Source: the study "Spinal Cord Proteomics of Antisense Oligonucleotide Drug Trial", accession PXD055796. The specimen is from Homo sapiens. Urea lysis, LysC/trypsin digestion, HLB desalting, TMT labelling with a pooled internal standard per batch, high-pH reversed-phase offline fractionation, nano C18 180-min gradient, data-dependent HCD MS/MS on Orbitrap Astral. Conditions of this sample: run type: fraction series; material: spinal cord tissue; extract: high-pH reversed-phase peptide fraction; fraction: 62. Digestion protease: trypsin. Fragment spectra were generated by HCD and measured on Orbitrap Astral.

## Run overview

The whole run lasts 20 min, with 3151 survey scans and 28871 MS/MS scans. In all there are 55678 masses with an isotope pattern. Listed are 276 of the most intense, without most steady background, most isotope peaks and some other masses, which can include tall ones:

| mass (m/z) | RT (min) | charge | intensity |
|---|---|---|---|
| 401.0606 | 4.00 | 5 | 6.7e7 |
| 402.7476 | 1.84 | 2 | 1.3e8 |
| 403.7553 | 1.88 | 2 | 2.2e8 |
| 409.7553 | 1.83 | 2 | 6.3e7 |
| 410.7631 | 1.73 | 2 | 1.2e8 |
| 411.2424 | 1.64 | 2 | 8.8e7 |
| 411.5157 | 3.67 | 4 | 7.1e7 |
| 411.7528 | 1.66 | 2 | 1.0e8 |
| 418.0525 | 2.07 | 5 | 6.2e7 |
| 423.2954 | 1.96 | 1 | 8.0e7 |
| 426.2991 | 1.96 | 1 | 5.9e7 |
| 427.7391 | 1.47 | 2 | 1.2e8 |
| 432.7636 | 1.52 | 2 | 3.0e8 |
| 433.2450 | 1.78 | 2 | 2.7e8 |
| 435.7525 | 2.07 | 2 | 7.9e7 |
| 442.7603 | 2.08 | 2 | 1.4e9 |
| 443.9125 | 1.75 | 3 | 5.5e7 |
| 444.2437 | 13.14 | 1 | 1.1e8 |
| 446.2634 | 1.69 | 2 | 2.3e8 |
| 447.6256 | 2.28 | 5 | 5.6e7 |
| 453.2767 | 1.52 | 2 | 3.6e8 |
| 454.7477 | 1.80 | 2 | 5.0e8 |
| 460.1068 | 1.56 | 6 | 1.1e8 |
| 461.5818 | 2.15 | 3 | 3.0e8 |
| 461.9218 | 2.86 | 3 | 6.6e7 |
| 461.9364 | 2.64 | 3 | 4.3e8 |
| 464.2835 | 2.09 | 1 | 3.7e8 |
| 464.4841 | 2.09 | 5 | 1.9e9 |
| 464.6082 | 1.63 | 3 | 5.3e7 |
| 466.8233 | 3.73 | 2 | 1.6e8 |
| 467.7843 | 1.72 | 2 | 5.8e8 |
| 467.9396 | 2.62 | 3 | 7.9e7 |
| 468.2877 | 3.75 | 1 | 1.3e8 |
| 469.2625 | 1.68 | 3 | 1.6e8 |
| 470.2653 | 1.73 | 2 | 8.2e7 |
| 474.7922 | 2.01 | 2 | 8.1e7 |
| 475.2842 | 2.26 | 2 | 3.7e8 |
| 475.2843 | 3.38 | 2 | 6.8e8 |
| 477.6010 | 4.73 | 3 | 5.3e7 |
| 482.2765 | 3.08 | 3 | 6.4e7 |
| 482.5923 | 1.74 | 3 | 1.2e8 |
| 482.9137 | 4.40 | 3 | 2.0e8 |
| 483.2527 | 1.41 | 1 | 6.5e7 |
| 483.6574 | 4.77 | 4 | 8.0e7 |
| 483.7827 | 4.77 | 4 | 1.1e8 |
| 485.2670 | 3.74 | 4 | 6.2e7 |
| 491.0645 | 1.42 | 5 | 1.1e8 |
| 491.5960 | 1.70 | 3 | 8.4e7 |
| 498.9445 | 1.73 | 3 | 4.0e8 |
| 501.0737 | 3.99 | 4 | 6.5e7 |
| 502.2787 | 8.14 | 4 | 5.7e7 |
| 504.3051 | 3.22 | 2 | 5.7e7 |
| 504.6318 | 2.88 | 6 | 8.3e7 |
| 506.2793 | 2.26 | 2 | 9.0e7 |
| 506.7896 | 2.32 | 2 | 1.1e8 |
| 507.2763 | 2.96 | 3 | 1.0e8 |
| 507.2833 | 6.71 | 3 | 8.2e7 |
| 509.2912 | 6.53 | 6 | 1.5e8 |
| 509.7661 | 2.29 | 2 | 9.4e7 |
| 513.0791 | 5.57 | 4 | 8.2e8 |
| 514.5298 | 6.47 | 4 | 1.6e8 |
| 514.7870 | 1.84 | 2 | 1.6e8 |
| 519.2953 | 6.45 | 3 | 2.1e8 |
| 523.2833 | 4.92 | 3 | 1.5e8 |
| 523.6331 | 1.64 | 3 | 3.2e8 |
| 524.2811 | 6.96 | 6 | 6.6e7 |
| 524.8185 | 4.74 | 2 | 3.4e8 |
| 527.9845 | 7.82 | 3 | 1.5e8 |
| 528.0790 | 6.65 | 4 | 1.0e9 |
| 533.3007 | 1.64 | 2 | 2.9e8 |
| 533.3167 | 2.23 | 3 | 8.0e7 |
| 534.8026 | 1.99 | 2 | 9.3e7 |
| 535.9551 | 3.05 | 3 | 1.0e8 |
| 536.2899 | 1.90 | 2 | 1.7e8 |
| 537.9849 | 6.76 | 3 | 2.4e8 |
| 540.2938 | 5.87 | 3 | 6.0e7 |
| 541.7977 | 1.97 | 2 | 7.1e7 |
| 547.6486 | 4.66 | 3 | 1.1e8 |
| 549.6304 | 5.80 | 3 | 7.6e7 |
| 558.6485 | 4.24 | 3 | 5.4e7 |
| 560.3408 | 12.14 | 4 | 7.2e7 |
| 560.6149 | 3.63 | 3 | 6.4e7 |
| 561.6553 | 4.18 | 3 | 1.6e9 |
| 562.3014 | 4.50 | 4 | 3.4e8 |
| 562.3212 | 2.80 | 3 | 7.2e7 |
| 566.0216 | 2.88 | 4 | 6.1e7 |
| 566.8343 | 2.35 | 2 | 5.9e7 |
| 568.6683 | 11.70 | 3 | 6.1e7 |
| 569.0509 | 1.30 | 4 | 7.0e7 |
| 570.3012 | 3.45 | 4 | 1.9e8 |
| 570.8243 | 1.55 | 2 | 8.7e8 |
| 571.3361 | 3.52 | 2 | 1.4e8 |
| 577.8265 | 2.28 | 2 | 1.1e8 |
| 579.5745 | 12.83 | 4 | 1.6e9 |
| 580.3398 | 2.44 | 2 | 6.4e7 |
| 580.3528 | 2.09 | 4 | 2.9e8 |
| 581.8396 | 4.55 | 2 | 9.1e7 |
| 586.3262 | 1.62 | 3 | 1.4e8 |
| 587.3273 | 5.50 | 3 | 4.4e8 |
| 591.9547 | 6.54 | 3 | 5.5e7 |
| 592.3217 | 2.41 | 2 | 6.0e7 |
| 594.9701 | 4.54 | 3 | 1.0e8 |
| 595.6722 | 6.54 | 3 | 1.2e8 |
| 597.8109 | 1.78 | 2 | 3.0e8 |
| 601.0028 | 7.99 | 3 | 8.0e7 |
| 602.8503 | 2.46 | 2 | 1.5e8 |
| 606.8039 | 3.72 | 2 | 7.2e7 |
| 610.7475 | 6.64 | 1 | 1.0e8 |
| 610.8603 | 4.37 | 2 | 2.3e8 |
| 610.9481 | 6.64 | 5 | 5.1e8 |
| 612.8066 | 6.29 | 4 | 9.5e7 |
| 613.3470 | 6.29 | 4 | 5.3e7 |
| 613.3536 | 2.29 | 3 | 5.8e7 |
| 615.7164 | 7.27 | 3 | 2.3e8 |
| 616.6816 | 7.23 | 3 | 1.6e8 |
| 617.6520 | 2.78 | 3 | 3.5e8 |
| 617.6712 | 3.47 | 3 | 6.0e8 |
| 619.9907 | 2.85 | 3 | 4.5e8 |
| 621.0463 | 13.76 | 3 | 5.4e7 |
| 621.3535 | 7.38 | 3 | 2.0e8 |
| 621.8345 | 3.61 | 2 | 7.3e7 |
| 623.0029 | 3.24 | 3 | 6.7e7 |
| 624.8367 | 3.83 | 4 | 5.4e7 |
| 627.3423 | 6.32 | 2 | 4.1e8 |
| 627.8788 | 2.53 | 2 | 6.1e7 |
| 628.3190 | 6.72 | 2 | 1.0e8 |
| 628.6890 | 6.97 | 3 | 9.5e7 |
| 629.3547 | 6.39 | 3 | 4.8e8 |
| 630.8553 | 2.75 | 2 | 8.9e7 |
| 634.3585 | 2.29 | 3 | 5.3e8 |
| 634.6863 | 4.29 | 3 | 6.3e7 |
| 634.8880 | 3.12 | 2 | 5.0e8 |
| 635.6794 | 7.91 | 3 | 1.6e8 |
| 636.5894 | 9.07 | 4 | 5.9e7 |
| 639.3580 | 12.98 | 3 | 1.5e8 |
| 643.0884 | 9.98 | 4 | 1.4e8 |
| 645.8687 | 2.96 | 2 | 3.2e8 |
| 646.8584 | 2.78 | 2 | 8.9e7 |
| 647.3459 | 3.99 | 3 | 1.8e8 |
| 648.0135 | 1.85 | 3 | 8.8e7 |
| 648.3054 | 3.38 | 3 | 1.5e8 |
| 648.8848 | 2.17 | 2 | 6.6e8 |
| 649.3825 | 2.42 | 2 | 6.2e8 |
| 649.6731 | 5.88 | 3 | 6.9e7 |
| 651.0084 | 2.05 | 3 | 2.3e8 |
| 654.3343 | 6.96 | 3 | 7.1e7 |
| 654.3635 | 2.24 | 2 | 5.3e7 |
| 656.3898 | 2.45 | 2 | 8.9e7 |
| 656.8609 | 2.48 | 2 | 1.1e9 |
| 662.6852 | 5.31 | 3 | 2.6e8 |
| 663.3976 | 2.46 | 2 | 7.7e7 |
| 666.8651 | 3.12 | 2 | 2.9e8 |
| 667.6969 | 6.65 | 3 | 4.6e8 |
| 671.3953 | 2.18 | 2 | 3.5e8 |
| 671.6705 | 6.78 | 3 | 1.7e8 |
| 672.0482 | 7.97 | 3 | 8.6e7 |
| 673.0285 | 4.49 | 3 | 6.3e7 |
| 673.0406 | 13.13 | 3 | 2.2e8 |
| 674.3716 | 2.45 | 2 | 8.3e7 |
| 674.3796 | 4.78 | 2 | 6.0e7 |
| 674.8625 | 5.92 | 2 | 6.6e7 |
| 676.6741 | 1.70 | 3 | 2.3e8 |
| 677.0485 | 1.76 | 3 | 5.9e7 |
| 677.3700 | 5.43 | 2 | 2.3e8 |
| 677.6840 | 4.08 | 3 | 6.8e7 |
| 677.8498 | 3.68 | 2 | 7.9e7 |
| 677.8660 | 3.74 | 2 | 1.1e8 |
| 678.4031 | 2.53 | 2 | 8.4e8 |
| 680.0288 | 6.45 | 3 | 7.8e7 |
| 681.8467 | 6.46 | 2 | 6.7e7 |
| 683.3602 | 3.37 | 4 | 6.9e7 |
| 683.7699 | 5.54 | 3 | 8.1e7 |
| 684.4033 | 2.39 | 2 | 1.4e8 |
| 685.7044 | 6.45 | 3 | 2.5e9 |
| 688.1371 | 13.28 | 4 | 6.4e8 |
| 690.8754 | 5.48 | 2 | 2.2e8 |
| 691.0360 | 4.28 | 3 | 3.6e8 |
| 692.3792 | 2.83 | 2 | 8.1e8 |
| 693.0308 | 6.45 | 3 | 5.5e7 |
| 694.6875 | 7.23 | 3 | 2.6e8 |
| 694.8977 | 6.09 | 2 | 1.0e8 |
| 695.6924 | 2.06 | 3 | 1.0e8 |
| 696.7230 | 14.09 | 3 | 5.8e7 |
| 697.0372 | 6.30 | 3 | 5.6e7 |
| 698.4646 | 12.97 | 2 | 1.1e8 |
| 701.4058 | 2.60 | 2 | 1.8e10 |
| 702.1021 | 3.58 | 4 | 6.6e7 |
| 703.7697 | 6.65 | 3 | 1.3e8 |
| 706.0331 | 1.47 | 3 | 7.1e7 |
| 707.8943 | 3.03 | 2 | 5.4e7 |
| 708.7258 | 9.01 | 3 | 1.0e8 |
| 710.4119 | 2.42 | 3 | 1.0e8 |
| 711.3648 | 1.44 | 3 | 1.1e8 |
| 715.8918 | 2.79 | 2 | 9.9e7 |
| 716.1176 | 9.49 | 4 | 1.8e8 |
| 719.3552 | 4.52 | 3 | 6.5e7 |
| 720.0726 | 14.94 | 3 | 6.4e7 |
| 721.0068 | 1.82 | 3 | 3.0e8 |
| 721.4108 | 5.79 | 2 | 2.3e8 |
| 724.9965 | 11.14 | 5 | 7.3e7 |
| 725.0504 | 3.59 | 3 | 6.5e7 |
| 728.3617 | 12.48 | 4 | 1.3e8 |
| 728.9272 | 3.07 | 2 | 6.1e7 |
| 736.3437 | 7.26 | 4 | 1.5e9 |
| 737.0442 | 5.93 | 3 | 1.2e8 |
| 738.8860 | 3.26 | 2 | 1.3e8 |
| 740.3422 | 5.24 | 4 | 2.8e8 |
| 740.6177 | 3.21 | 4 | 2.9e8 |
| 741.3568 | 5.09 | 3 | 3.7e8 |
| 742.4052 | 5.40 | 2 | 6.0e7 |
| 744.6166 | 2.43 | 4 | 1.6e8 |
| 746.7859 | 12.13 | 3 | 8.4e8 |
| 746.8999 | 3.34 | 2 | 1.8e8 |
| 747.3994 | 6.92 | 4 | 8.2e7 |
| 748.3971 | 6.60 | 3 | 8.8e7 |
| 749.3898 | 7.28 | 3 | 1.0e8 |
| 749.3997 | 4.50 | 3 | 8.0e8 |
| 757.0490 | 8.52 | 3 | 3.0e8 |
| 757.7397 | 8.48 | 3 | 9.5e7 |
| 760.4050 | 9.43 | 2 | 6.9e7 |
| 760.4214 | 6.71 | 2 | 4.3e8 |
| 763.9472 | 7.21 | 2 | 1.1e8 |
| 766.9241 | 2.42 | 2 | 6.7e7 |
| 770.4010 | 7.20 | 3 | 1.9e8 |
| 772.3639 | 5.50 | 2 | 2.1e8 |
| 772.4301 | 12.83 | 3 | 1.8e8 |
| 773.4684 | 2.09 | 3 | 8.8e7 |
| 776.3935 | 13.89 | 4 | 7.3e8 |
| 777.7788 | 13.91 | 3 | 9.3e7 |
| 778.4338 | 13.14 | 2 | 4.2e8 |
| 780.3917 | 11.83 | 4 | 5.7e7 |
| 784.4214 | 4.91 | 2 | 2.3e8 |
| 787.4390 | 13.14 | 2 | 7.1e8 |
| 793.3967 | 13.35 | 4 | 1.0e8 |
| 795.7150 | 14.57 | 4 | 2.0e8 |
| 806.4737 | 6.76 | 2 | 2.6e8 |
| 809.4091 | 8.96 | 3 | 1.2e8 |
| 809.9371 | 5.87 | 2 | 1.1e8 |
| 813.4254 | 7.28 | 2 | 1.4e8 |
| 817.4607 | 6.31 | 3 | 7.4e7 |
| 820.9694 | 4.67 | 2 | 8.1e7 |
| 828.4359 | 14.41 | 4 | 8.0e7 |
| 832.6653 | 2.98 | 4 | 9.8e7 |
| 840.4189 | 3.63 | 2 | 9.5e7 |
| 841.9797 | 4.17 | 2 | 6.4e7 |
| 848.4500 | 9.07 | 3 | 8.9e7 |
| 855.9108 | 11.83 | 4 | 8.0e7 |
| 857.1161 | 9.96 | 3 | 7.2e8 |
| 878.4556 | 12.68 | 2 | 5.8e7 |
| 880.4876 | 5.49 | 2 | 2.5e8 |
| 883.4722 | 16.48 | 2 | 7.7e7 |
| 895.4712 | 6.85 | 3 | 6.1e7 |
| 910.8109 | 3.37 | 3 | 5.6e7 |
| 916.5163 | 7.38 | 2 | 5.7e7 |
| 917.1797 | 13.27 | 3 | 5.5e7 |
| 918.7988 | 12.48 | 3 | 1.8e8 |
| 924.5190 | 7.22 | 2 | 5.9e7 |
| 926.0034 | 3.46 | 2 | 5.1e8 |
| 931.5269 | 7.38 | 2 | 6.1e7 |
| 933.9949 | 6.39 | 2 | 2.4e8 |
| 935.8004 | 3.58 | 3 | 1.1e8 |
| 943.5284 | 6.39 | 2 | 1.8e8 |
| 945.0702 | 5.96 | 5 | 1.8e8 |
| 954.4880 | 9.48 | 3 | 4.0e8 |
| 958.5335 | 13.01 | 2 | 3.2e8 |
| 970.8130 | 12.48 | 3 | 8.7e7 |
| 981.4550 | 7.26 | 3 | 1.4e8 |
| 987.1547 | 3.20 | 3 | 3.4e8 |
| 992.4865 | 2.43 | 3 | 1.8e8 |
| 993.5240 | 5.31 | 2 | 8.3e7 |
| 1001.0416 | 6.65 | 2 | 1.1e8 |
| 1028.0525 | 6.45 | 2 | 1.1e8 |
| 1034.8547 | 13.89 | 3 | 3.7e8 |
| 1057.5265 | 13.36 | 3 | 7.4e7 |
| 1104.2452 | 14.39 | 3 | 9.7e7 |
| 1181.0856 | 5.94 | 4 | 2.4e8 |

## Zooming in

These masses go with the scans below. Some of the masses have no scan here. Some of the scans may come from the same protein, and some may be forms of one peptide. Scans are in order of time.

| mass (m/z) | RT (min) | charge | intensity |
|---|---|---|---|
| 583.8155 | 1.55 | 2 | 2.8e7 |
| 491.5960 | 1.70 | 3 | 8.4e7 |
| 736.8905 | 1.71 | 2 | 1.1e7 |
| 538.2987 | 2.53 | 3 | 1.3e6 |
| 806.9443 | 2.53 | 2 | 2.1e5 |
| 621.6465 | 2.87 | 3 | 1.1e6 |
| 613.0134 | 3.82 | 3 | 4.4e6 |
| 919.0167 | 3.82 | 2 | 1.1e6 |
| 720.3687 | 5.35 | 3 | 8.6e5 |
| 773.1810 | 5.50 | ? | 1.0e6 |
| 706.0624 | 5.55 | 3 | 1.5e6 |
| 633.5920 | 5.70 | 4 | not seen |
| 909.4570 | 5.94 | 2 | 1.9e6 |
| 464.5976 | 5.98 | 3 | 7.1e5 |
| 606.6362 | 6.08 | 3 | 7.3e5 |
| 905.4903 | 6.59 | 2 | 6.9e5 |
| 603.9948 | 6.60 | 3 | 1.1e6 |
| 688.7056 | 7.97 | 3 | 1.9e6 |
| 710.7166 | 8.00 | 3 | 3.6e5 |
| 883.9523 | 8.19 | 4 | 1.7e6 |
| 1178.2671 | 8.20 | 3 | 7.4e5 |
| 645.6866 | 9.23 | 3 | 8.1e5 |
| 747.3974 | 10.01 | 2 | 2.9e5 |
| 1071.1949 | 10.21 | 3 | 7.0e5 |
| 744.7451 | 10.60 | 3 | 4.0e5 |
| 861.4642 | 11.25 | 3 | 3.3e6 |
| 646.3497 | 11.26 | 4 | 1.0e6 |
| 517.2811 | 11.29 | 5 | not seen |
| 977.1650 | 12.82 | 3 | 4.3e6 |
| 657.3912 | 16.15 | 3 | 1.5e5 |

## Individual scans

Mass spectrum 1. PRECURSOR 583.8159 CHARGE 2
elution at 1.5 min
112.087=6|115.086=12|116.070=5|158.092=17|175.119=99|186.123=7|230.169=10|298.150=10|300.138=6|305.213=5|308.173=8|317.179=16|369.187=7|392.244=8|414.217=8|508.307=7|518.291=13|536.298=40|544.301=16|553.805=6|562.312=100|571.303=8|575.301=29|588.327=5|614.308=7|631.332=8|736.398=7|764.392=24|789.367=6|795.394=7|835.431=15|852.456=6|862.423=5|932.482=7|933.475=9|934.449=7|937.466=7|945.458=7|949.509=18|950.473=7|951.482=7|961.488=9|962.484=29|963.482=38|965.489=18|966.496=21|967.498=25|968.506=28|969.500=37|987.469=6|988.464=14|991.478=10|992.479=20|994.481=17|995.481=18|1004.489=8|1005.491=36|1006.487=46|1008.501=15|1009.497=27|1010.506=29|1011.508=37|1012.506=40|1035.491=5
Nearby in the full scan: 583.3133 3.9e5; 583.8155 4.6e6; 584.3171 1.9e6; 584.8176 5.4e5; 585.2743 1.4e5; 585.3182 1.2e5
Assignments:
112.087 immonium R-NH3
158.092 y1-NH3
175.119 y1
300.138 int PMA
305.213 cleaved tag
392.244 b1
508.307 a3
518.291 b3-H2O
536.298 b3
575.301 precursor-NH3++
614.308 y5-NH3
631.332 y5
736.398 a5
764.392 b5
835.431 b6
Proposed peptide: [+304.2071]-SGSPMAR[+0.9840]R (highly likely)
From: Myelin basic protein (MBP, P02686)

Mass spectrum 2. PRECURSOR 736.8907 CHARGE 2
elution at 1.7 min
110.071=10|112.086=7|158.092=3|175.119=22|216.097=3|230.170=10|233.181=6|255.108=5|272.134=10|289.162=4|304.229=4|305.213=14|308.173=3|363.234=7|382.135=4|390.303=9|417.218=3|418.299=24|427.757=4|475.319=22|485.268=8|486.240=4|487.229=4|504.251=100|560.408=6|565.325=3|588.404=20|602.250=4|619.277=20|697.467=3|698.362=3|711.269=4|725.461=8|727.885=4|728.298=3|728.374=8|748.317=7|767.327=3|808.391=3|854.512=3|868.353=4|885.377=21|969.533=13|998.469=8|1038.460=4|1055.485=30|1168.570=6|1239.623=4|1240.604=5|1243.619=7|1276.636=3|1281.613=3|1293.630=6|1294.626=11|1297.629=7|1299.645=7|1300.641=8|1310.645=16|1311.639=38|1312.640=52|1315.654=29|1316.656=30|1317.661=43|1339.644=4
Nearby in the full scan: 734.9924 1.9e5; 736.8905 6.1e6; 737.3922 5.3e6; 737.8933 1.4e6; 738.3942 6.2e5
Assignments:
110.071 immonium H
112.086 immonium R-NH3
158.092 y1-NH3
175.119 y1
216.097 int SQ
272.134 y2-NH3
289.162 y2
305.213 cleaved tag
308.173 int GIH
382.135 int HED
390.303 a1
417.218 y3
418.299 b1
427.757 b5++
475.319 b2
485.268 b6++
486.240 y4-H2O
487.229 y4-NH3
504.251 y4
560.408 a3
588.404 b3
602.250 y5-NH3
619.277 y5
697.467 a4
725.461 b4
727.885 precursor-H2O++
728.374 precursor-NH3++
748.317 y6
854.512 b5
868.353 y7-NH3
885.377 y7
969.533 b6
998.469 y8
1038.460 y9-NH3
1055.485 y9
Proposed peptide: [+304.2071]-LGIHEDSQNR (almost certain)
From: Heat shock protein HSP 90-alpha (HSP90AA1, P07900)

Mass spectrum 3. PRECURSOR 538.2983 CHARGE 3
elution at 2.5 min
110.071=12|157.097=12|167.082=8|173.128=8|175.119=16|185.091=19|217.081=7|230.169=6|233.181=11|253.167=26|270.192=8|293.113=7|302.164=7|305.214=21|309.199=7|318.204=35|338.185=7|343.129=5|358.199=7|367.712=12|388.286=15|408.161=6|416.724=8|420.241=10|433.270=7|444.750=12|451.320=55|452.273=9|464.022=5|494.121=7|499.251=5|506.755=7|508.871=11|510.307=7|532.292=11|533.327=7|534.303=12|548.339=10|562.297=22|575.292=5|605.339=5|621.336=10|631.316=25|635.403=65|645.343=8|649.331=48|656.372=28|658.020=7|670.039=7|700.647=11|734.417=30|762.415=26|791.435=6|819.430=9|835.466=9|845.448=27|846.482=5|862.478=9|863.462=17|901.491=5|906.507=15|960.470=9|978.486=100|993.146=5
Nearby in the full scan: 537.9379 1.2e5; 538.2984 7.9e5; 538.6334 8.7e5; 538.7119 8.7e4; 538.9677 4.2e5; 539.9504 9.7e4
Assignments:
157.097 int PS-CO
167.082 int PS-H2O
185.091 int PS
217.081 int ES
253.167 b2-NH3
270.192 b2
293.113 int YE
305.214 cleaved tag
309.199 y3-H2O++
318.204 y3++
451.320 y1
532.292 precursor-H2O+++
534.303 a4
562.297 b4
621.336 a5
631.316 b5-H2O
635.403 y3
649.331 b5
734.417 a6
762.415 b6
835.466 a7
845.448 b7-H2O
863.462 b7
960.470 b8-H2O
978.486 b8
Proposed peptide: IRYESLTDPSK[+304.2071] (almost certain)
From: Heat shock protein HSP 90-alpha (HSP90AA1, P07900) (or a close relative)

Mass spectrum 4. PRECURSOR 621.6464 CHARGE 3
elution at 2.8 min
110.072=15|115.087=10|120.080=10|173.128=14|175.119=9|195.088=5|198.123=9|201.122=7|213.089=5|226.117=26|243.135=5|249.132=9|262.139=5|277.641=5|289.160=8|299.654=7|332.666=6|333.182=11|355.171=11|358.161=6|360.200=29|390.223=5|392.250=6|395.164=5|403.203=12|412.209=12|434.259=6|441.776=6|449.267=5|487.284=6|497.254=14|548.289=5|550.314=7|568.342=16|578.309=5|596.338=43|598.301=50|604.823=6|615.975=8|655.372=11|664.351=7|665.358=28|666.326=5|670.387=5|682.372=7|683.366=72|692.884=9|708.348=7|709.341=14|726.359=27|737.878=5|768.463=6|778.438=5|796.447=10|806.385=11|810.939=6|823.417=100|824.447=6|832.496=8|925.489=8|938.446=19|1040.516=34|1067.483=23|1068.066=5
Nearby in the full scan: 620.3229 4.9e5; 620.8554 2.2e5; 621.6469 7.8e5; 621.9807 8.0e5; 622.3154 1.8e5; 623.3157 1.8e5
Assignments:
110.072 immonium H
120.080 immonium F
173.128 int SL-CO
175.119 y1
198.123 int PQ-CO
201.122 int SL
226.117 int PQ
243.135 int LE
249.132 y4++
289.160 y2
299.654 y5++
355.171 y6-NH3++
358.161 int LED
360.200 y3
392.250 b1
403.203 y7-H2O++
412.209 y7++
449.267 b2
497.254 y4
568.342 a3
596.338 b3
598.301 y5
615.975 precursor-NH3+++
655.372 a4
665.358 b4-H2O
683.366 b4
708.348 y6-H2O
709.341 y6-NH3
726.359 y6
778.438 b5-H2O
796.447 b5
806.385 y7-NH3
823.417 y7
925.489 b6
938.446 y8
1040.516 b7
1067.483 y9
Proposed peptide: [+304.2071]-SGFSLEDPQTHANR (almost certain)
From: Heat shock protein HSP 90-alpha (HSP90AA1, P07900)

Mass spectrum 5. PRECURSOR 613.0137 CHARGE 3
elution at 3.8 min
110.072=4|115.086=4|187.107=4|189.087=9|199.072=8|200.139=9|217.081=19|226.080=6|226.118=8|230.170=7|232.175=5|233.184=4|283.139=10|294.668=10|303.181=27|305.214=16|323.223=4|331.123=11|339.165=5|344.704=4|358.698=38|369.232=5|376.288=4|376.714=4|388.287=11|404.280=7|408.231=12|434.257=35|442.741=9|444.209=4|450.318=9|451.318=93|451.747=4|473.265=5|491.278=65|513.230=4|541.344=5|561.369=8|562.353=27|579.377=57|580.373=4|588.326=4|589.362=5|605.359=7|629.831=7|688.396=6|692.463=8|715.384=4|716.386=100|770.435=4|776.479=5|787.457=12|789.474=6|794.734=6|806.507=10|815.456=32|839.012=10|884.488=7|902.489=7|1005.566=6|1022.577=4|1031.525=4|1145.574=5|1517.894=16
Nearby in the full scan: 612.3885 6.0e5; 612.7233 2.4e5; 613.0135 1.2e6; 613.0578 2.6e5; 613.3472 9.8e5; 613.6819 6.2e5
Assignments:
187.107 int VS
189.087 int SE-CO
199.072 int SE-H2O
217.081 int SE
226.118 int PQ
283.139 int GPQ
305.214 cleaved tag
331.123 int SEN
434.257 b1
444.209 int QVSE
451.318 y1
473.265 b2-H2O
491.278 b2
561.369 y2-H2O
562.353 y2-NH3
579.377 y2
588.326 b3
688.396 a4
692.463 y3
716.386 b4
787.457 a5
789.474 y4-NH3
806.507 y4
815.456 b5
884.488 b6-H2O
902.489 b6
1022.577 y6
1031.525 b7
1145.574 b8
Proposed peptide: [+304.2071]-EGPQVSENLQK[+304.2071] (almost certain)
From: Nuclear receptor coactivator 7 (NCOA7, Q8NI08)

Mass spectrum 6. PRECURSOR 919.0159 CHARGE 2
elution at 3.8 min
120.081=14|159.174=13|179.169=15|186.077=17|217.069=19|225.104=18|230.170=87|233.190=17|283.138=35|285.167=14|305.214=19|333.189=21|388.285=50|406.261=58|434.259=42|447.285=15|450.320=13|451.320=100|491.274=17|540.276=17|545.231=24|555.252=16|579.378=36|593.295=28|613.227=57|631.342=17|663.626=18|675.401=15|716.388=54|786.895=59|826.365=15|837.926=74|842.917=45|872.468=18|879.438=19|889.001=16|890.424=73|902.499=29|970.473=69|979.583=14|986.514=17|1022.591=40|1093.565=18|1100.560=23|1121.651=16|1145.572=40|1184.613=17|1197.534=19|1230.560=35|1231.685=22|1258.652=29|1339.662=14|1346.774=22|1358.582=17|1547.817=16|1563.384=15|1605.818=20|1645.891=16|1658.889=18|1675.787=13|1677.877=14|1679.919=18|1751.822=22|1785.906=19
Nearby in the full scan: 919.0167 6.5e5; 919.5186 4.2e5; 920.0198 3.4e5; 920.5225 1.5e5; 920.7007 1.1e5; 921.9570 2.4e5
Same neutral mass as scan 5, at another charge and at about the same time. The peaks in common include scan 5's b1, b2, b4, b6, b8, y1, y2 and y6.
Assignments:
283.138 int GPQ
305.214 cleaved tag
406.261 a1
434.259 b1
451.320 y1
491.274 b2
579.378 y2
716.388 b4
902.499 b6
1022.591 y6
1121.651 y7
1145.572 b8
1231.685 y8-H2O
1258.652 b9
1346.774 y9
Proposed peptide: [+304.2071]-EGPQVSENLQK[+304.2071] (almost certain)
From: Nuclear receptor coactivator 7 (NCOA7, Q8NI08)

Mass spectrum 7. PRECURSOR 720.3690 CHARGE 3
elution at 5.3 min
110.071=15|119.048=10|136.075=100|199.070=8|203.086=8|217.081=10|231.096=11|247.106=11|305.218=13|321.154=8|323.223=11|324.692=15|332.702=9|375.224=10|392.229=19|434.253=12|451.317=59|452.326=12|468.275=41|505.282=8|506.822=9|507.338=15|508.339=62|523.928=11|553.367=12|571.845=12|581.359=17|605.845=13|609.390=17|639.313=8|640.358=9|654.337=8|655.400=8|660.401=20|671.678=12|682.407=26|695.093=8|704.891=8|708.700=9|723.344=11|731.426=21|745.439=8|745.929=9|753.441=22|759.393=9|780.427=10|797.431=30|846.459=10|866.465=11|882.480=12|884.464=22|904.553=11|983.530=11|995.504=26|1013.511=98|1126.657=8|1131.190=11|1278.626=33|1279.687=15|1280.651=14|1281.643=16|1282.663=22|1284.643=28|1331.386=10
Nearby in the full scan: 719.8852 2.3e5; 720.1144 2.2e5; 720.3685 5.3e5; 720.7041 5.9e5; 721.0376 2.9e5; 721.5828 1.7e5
Assignments:
136.075 immonium Y
199.070 int TD-H2O
217.081 int TD
231.096 int TE
451.317 y1
468.275 b1
508.339 y2
553.367 a2
581.359 b2
609.390 y3
682.407 b3
753.441 y5
797.431 b4
882.480 y6
884.464 b5
983.530 y7
995.504 b6-H2O
1013.511 b6
Proposed peptide: [+304.2071]-YLTDSEYTEGSTGK[+304.2071] (almost certain)
From: Transient receptor potential cation channel subfamily V member 2 (TRPV2, Q9Y5S1)

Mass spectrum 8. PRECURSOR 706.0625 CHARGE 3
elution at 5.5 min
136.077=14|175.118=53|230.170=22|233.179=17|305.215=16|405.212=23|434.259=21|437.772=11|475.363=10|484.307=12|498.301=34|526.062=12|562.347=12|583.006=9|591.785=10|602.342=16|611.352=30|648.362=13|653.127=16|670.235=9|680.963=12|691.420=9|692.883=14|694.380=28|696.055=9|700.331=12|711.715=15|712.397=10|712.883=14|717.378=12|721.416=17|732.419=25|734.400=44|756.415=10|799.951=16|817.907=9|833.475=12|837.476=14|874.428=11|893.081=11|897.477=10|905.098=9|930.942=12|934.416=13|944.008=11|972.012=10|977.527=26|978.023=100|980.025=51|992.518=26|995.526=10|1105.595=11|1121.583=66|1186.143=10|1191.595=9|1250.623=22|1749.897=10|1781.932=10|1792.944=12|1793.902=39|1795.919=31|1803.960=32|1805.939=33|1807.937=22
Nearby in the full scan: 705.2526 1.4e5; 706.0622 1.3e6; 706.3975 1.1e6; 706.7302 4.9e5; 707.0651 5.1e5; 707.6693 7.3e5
Assignments:
136.077 immonium Y
175.118 y1
305.215 cleaved tag
405.212 y3
434.259 b1
498.301 b3++
602.342 b5-H2O++
611.352 b5++
692.883 b6++
717.378 int PEYTLL
732.419 y6
734.400 b7-H2O++
799.951 b8++
1121.583 y9
1250.623 y10
Proposed peptide: [+304.2071]-EK[+304.2071]EPEYTLLTER (almost certain)
From: Double-stranded RNA-binding protein Staufen homolog 1 (STAU1, O95793)

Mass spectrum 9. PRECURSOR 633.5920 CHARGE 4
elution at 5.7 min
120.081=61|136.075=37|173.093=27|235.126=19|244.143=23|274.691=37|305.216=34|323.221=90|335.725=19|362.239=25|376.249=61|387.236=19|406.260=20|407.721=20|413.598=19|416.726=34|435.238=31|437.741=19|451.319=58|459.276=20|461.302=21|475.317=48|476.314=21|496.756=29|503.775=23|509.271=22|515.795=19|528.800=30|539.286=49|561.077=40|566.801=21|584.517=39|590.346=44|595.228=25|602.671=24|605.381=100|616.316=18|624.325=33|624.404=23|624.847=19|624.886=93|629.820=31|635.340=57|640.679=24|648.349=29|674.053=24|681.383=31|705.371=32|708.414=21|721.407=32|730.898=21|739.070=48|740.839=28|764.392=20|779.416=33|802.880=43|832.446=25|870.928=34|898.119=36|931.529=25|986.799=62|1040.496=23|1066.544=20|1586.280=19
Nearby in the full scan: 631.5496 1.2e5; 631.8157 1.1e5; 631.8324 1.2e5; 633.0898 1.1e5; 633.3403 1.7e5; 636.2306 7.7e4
Assignments:
136.075 immonium Y
305.216 cleaved tag
376.249 b1
451.319 y1
475.317 b2
590.346 b3
624.325 y9-NH3++
681.383 y3
832.446 b5
931.529 b6
Proposed peptide: [+304.2071]-AVDNQVYVATASPARDDK[+304.2071] picked at isotope +3 (less likely); [+304.2071]-AVDN[+0.9840]QVYVATASPARDDK[+304.2071] picked at isotope +2 (less likely)
From: Omega-amidase NIT2 (NIT2, Q9NQR4), if the peptide is right

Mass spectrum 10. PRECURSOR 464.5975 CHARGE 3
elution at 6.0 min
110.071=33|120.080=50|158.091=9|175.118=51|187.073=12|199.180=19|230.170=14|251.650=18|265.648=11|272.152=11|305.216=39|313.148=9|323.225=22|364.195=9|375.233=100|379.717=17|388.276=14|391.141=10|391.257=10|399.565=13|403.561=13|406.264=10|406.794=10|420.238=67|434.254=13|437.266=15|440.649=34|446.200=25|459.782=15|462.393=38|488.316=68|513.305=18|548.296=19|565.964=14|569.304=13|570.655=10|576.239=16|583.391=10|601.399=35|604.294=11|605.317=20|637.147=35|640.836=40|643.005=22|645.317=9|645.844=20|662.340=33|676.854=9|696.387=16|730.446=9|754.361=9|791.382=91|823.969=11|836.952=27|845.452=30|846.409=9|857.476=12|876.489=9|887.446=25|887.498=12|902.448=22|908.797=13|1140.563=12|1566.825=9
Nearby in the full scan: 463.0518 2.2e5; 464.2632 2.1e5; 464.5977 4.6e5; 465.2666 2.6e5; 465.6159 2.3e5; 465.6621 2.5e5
Assignments:
158.091 y1-NH3
175.118 y1
375.233 y3
420.238 b1
488.316 y4
548.296 b2
583.391 y5-H2O
601.399 y5
605.317 b3
645.317 b4-NH3
662.340 b4
696.387 precursor++
730.446 y6
791.382 b5
Proposed peptide: [+304.2071]-DQGGELLSLR (almost certain)
From: Histidine--tRNA ligase, cytoplasmic (HARS1, P12081) (or a close relative)

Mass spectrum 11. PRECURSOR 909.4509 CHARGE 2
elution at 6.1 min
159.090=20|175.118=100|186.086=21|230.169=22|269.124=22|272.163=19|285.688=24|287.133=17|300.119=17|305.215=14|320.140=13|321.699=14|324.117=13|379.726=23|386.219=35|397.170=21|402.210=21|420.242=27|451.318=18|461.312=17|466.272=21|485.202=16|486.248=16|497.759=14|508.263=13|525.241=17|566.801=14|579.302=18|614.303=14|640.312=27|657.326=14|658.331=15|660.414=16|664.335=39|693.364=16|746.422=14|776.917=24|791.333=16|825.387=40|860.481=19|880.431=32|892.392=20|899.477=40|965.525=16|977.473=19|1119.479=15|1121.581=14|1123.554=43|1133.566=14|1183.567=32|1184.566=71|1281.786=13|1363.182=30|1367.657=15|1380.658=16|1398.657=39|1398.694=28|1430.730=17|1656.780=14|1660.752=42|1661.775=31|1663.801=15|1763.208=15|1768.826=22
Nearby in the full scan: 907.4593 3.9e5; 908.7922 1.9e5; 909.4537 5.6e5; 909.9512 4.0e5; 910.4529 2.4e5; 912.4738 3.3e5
Assignments:
159.090 immonium W
175.118 y1
287.133 y2-NH3
305.215 cleaved tag
420.242 b1
825.387 y6
880.431 b6
1123.554 y9
1380.658 y12-H2O
1398.657 y12
Proposed peptide: [+304.2071]-DSSTGQLWAYTER (highly likely)
From: Vacuolar protein sorting-associated protein 18 homolog (VPS18, Q9P253)

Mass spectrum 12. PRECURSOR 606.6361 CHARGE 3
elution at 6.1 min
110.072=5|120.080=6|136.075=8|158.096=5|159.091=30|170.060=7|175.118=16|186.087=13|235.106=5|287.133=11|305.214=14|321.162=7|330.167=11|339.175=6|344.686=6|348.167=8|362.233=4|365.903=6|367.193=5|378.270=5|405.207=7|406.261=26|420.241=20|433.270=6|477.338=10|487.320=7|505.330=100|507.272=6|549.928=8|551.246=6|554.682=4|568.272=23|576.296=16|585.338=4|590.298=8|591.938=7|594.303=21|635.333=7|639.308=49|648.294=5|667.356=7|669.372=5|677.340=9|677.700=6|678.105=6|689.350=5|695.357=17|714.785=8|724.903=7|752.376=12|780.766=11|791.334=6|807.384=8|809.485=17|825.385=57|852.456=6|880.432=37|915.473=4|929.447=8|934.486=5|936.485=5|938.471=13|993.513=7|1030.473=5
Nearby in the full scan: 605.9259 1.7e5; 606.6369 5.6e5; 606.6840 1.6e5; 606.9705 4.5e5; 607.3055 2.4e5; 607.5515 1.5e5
The same neutral mass as scan 11, at another charge and at about the same time. Recurring here: that scan's b1, b6, y1 and y6.
Assignments:
136.075 immonium Y
159.091 immonium W
175.118 y1
186.087 int GQ
235.106 int AY
287.133 y2-NH3
305.214 cleaved tag
405.207 y3
420.241 b1
507.272 b2
551.246 y4-NH3
568.272 y4
576.296 b3-H2O
594.303 b3
639.308 y5
667.356 a4
677.340 b4-H2O
695.357 b4
752.376 b5
807.384 y6-H2O
825.385 y6
880.432 b6
938.471 y7
993.513 b7
Proposed peptide: [+304.2071]-DSSTGQLWAYTER (almost certain)
From: Vacuolar protein sorting-associated protein 18 homolog (VPS18, Q9P253)

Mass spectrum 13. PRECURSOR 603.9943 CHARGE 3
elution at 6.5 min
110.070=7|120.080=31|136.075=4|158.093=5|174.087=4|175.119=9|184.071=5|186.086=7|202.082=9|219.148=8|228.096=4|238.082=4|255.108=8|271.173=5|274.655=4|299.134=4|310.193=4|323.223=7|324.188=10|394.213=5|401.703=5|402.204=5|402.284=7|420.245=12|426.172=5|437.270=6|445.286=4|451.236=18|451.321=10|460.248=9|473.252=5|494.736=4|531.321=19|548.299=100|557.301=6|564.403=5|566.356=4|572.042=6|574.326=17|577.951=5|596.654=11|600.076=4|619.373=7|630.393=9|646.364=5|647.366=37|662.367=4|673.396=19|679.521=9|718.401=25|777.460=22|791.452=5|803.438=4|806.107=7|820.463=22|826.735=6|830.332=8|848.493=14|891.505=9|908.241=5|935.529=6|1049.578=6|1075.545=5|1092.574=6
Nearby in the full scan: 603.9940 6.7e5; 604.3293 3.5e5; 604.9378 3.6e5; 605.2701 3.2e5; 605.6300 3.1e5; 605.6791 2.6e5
Assignments:
120.080 immonium F
158.093 y1-NH3
174.087 int NS-CO
175.119 y1
184.071 int NS-H2O
186.086 int AN
202.082 int NS
271.173 y2-NH3
420.245 b1
445.286 y3
548.299 b2
557.301 y4-NH3
574.326 y4
619.373 a3
647.366 b3
673.396 y5
718.401 b4
803.438 y6-NH3
820.463 y6
891.505 y7
1075.545 y9-NH3
1092.574 y9
Proposed peptide: [+304.2071]-DQVANSAFVER[+0.9840]LR (highly likely)
From: Heat shock protein HSP 90-alpha (HSP90AA1, P07900)

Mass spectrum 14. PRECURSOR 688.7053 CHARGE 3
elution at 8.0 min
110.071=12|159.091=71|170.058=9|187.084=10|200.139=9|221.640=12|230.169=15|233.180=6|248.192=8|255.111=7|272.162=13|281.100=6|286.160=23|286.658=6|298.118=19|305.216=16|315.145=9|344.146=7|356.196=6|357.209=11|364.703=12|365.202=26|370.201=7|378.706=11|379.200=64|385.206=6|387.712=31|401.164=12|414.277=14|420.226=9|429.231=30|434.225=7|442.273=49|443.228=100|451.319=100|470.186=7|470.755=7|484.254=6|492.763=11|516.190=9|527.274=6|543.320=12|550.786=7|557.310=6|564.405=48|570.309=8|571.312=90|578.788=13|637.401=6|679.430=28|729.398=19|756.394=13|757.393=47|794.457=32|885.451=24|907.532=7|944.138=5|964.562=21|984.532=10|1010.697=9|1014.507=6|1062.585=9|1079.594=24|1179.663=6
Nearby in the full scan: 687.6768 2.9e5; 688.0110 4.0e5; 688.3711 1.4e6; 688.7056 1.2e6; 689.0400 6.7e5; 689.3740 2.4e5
Assignments: no assignments
Proposed peptide: no confident match

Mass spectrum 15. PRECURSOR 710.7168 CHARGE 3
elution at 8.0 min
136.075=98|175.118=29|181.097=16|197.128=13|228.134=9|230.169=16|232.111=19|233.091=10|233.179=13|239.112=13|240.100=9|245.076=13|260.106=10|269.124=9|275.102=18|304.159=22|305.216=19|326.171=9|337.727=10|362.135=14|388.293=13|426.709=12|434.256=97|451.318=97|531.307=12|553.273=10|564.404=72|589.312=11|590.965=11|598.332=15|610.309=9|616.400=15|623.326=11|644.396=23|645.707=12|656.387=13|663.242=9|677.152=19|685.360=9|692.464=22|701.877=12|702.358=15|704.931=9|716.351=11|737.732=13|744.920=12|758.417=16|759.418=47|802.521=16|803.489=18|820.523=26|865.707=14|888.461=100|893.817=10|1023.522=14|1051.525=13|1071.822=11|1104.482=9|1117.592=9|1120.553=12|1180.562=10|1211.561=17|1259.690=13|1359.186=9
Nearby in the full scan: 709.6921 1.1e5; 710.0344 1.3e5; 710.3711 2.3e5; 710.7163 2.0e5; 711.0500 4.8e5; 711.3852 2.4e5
Assignments:
136.075 immonium Y
228.134 int VQ
232.111 int C[+57.0215]V-CO
245.076 int DE
260.106 int C[+57.0215]V
305.216 cleaved tag
326.171 int PID
434.256 b1
451.318 y1
531.307 b2
564.404 y2
616.400 a3
644.396 b3
692.464 y3
759.418 b4
803.489 y4-NH3
820.523 y4
888.461 b5
1051.525 b6
1211.561 b7
Proposed peptide: [+304.2071]-EPIDEYC[+57.0215]VQQLK[+304.2071] (almost certain)
From: Heat shock protein HSP 90-alpha (HSP90AA1, P07900) (or a close relative)

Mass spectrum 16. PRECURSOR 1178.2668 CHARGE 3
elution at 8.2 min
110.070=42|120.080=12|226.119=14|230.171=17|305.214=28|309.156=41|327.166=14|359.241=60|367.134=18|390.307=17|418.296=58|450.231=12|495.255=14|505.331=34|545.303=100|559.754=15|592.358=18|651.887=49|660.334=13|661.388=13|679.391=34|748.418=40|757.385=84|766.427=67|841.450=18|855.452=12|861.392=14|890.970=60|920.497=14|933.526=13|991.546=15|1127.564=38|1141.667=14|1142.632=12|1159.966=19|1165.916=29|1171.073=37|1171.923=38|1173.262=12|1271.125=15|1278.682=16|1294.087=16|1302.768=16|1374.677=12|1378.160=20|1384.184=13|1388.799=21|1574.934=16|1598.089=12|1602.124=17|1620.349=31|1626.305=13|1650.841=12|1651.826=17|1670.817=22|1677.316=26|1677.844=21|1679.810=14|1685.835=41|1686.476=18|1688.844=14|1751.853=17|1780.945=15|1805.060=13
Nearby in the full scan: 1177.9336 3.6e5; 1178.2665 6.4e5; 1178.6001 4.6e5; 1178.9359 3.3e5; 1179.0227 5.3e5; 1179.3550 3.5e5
Assignments:
226.119 int PGA
305.214 cleaved tag
327.166 int PGAT
359.241 y3
390.307 a1
418.296 b1
505.331 b2
545.303 y5
592.358 b3
651.887 y9++
660.334 y6
661.388 b4-H2O
679.391 b4
748.418 b5-H2O
757.385 y7
766.427 b5
855.452 y12++
890.970 y13++
920.497 b7
991.546 b8
1127.564 y18++
1171.073 y19++
1171.923 precursor-H2O+++
1271.125 y21++
1278.682 b11
1302.768 y9
1374.677 y24-H2O++
1670.817 b28-NH3++
1751.853 b16
1780.945 y13
Proposed peptide: [+304.2071]-LSSSSPGATVSPSSSDAEYDK[+304.2071]LPDADLAR picked at isotope +1 (almost certain)
From: Nuclear receptor coactivator 7 (NCOA7, Q8NI08)

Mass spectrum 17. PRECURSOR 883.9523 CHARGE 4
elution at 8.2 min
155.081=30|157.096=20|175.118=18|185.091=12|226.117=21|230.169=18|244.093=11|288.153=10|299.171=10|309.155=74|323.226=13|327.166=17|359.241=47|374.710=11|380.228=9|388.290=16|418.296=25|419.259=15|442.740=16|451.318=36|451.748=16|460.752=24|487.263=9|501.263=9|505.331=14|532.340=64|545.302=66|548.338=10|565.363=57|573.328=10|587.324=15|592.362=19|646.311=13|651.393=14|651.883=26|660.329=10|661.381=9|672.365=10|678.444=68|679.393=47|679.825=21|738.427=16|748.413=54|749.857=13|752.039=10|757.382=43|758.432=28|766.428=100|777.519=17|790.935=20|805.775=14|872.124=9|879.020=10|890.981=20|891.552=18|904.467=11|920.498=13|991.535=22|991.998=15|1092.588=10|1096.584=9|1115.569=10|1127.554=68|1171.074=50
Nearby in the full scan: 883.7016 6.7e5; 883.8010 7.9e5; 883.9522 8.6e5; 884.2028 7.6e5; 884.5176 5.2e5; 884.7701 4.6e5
Assignments:
155.081 int PG
157.096 int SP-CO
175.118 y1
185.091 int SP
226.117 int PGA
288.153 int TVS
327.166 int PGAT
359.241 y3
418.296 b1
505.331 b2
545.302 y5
548.338 int DK[+304.2071]
592.362 b3
651.883 y9++
660.329 y6
661.381 b4-H2O
679.393 b4
738.427 a5
748.413 b5-H2O
752.039 y18+++
757.382 y7
766.428 b5
790.935 y11++
890.981 y13++
920.498 b7
991.535 b8
991.998 y15++
1092.588 b9
1127.554 y18++
1171.074 y19++
Proposed peptide: [+304.2071]-LSSSSPGATVSPSSSDAEYDK[+304.2071]LPDADLAR picked at isotope +1 (almost certain)
From: Nuclear receptor coactivator 7 (NCOA7, Q8NI08)

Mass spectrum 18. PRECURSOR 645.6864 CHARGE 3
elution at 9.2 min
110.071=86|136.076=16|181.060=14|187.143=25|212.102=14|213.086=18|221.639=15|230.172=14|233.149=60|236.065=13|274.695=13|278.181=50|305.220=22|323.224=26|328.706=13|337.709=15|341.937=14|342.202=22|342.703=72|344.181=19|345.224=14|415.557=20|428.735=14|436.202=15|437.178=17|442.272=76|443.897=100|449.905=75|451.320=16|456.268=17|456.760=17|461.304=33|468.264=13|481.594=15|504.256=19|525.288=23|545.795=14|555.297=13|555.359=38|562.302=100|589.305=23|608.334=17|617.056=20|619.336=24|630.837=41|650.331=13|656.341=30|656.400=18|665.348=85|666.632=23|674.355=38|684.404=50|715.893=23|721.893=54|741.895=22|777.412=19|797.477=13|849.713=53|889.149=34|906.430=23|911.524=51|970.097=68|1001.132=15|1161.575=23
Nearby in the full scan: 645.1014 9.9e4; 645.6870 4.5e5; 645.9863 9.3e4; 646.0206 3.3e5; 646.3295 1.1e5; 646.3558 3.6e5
Assignments:
110.071 immonium H
212.102 int NP
213.086 int PD
221.639 b1++
233.149 y2
278.181 b2++
342.703 b3++
344.181 y3-H2O
437.178 int PDHS
442.272 b1
456.268 b5++
555.359 b2
562.302 b7++
630.837 b8++
656.400 a3
665.348 b9-H2O++
674.355 b9++
684.404 b3
721.893 b10-H2O++
797.477 b4
911.524 b5
Proposed peptide: [+304.2071]-HLEINPDHSIIETL (almost certain)
From: Heat shock protein HSP 90-alpha (HSP90AA1, P07900)

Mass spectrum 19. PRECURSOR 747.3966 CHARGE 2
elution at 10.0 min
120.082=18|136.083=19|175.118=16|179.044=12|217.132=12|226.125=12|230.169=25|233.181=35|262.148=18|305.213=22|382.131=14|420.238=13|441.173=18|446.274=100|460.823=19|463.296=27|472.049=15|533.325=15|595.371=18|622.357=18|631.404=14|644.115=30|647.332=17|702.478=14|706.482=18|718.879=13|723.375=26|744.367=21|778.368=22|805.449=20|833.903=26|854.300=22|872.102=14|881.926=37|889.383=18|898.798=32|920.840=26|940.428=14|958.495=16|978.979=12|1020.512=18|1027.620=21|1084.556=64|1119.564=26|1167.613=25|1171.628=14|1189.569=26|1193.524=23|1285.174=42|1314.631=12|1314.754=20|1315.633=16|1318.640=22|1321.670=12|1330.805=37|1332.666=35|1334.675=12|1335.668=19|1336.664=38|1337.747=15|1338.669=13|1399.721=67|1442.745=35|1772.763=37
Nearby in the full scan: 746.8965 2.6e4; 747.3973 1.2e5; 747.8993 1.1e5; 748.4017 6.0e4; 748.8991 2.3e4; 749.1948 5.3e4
Assignments:
175.118 y1
262.148 y2
305.213 cleaved tag
446.274 y4
463.296 a1
1119.564 b7
Proposed peptide: [+304.2071]-WAEELDALSR (highly likely)
From: Protein arginine N-methyltransferase 9 (PRMT9, Q6P2P2)

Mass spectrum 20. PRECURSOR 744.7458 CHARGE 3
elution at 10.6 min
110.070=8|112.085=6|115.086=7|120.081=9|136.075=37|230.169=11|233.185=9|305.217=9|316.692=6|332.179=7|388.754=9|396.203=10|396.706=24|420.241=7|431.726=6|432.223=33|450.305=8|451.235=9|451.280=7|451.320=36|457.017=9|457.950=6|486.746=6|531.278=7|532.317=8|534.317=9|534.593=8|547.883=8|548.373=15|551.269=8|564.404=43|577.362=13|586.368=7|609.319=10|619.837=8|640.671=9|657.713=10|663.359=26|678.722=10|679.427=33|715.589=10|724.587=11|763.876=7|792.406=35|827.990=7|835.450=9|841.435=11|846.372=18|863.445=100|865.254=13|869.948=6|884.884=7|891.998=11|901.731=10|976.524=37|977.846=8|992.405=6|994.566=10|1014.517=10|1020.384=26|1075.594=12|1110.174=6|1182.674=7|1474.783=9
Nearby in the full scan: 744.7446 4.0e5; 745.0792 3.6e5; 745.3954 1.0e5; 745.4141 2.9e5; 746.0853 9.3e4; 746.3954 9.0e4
Assignments:
136.075 immonium Y
451.320 y1
534.317 b3
564.404 y2
663.359 b4
679.427 y3
792.406 b5
835.450 a6
841.435 y12-NH3++
863.445 b6
976.524 b7
994.566 y6
1075.594 b8
Proposed peptide: [+304.2071]-AGTEEAIVYSDIDLK[+304.2071] (almost certain)
From: Omega-amidase NIT2 (NIT2, Q9NQR4)

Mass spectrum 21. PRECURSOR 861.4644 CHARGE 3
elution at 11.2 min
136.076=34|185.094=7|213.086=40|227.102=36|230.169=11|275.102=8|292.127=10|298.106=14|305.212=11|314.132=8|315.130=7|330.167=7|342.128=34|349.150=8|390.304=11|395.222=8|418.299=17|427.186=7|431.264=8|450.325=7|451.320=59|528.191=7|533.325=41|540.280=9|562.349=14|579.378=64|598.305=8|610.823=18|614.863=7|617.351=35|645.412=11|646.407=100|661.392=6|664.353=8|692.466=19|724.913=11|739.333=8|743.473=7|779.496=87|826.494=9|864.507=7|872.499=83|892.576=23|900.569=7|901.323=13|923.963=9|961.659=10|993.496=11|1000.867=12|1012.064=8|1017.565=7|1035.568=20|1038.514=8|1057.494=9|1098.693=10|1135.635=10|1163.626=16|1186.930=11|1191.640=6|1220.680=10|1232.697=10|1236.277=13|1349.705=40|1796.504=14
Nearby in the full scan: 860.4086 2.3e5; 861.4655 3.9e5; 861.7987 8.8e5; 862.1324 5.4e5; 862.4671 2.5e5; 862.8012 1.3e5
Assignments:
136.076 immonium Y
185.094 int PD-CO
213.086 int PD
227.102 int PE
292.127 int YQ
305.212 cleaved tag
315.130 int QGE
330.167 int EIS
342.128 int EPD
349.150 int YQG
390.304 a1
418.299 b1
451.320 y1
533.325 b2
562.349 y2-NH3
579.378 y2
617.351 y8++
646.407 b3
692.466 y3
743.473 b4
779.496 y4
872.499 b5
892.576 y5
1017.565 b6-H2O
1035.568 b6
1135.635 a7
1163.626 b7
1349.705 b9
Proposed peptide: [+304.2071]-IDLPEYQGEPDEISIQK[+304.2071] (almost certain)
From: Inosine triphosphate pyrophosphatase (ITPA, Q9BY32)

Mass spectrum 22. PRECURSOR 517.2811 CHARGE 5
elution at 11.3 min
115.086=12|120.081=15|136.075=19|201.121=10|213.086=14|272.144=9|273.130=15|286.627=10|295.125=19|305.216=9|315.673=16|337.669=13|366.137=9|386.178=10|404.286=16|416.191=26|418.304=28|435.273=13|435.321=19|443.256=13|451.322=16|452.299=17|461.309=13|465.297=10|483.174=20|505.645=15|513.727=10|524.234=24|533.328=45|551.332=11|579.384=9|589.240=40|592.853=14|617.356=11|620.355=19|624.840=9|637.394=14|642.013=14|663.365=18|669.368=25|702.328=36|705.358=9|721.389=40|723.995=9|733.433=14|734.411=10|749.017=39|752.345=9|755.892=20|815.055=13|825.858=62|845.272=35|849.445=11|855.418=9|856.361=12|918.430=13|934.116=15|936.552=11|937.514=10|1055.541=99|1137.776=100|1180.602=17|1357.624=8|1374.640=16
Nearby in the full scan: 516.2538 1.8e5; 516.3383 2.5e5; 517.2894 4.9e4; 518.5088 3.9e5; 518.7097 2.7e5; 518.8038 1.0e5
The same neutral mass as scan 21, at another charge and at about the same time. The peaks in common include scan 21's b1, b2, y1, y2 and y8++.
Assignments:
136.075 immonium Y
305.216 cleaved tag
418.304 b1
451.322 y1
533.328 b2
579.384 y2
617.356 y8++
Proposed peptide: [+304.2071]-IDLPEYQGEPDEISIQK[+304.2071] (highly likely)
From: Inosine triphosphate pyrophosphatase (ITPA, Q9BY32)

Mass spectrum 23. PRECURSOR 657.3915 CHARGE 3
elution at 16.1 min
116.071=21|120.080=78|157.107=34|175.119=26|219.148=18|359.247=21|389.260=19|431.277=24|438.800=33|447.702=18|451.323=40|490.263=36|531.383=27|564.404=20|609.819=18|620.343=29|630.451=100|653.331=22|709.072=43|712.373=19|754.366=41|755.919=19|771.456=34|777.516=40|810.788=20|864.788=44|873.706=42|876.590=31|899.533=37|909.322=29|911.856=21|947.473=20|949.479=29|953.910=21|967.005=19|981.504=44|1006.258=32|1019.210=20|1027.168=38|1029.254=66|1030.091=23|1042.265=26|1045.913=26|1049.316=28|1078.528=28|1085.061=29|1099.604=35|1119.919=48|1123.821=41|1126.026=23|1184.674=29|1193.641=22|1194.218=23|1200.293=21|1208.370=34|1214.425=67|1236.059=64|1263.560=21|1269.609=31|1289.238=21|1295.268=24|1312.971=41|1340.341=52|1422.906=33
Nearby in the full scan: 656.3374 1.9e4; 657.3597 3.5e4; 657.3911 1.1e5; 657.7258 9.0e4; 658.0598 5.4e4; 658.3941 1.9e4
Assignments:
120.080 immonium F
157.107 y1-H2O
175.119 y1
490.263 y4
531.383 b2
630.451 b3
653.331 y5
754.366 y6
777.516 b4
876.590 b5
981.504 y9
1193.641 y11
Proposed peptide: [+304.2071]-LIVFVIGGITYSEVR (almost certain)
From: Syntaxin-binding protein 3 (STXBP3, O00186)

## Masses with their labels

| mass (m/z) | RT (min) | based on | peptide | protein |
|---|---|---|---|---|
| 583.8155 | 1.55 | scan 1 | [+304.2071]-SGSPMAR[+0.9840]R | MBP |
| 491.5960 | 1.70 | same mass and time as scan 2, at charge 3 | [+304.2071]-LGIHEDSQNR | HSP90AA1 |
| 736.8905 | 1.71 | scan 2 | [+304.2071]-LGIHEDSQNR | HSP90AA1 |
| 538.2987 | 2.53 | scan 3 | IRYESLTDPSK[+304.2071] | HSP90AA1 (or a close relative) |
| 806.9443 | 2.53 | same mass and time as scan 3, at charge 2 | IRYESLTDPSK[+304.2071] | HSP90AA1 (or a close relative) |
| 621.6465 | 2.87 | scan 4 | [+304.2071]-SGFSLEDPQTHANR | HSP90AA1 |
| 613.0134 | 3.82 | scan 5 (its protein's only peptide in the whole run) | [+304.2071]-EGPQVSENLQK[+304.2071] | NCOA7 (rests on one peptide) |
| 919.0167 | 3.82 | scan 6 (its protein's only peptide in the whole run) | [+304.2071]-EGPQVSENLQK[+304.2071] | NCOA7 (rests on one peptide) |
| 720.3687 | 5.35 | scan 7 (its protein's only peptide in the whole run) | [+304.2071]-YLTDSEYTEGSTGK[+304.2071] | TRPV2 (rests on one peptide) |
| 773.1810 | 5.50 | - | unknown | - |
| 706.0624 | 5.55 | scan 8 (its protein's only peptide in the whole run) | [+304.2071]-EK[+304.2071]EPEYTLLTER | STAU1 (rests on one peptide) |
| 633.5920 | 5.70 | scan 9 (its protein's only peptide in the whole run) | [+304.2071]-AVDNQVYVATASPARDDK[+304.2071] picked at isotope +3 (only a guess) | NIT2, if the peptide is right (rests on one peptide) |
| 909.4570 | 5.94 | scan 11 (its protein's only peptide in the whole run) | [+304.2071]-DSSTGQLWAYTER | VPS18 (rests on one peptide) |
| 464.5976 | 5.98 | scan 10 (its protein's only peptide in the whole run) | [+304.2071]-DQGGELLSLR | HARS1 (or a close relative) (rests on one peptide) |
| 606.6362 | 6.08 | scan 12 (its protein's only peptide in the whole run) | [+304.2071]-DSSTGQLWAYTER | VPS18 (rests on one peptide) |
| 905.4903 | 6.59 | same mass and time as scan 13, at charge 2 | [+304.2071]-DQVANSAFVER[+0.9840]LR | HSP90AA1 |
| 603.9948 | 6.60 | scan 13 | [+304.2071]-DQVANSAFVER[+0.9840]LR | HSP90AA1 |
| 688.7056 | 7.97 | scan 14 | unknown | - |
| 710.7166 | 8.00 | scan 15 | [+304.2071]-EPIDEYC[+57.0215]VQQLK[+304.2071] | HSP90AA1 (or a close relative) |
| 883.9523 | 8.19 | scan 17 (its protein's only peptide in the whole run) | [+304.2071]-LSSSSPGATVSPSSSDAEYDK[+304.2071]LPDADLAR picked at isotope +1 | NCOA7 (rests on one peptide) |
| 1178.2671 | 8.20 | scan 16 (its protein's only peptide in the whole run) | [+304.2071]-LSSSSPGATVSPSSSDAEYDK[+304.2071]LPDADLAR picked at isotope +1 | NCOA7 (rests on one peptide) |
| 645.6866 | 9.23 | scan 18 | [+304.2071]-HLEINPDHSIIETL | HSP90AA1 |
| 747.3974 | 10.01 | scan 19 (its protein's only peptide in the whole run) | [+304.2071]-WAEELDALSR | PRMT9 (rests on one peptide) |
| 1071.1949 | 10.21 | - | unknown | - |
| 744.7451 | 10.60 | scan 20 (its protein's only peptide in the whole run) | [+304.2071]-AGTEEAIVYSDIDLK[+304.2071] | NIT2 (rests on one peptide) |
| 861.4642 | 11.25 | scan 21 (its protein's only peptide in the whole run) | [+304.2071]-IDLPEYQGEPDEISIQK[+304.2071] | ITPA (rests on one peptide) |
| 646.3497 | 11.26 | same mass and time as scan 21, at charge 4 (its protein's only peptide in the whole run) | [+304.2071]-IDLPEYQGEPDEISIQK[+304.2071] | ITPA (rests on one peptide) |
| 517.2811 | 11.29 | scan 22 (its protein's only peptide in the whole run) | [+304.2071]-IDLPEYQGEPDEISIQK[+304.2071] | ITPA (rests on one peptide) |
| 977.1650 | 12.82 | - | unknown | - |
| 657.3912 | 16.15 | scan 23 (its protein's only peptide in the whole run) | [+304.2071]-LIVFVIGGITYSEVR | STXBP3 (rests on one peptide) |

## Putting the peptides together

- Scans 2, 3, 4, 13, 15 and 18: 6 peptides of Heat shock protein HSP 90-alpha (HSP90AA1, P07900). These scans cover residues 59-69, 447-456, 500-512, 523-534, 633-646 and 674-687 of its 732 residues. 2 of the peptides could also come from a close relative.
- Scans 5, 6, 16 and 17: 2 peptides of Nuclear receptor coactivator 7 (NCOA7, Q8NI08). These scans cover residues 169-197 and 532-542 of its 942 residues.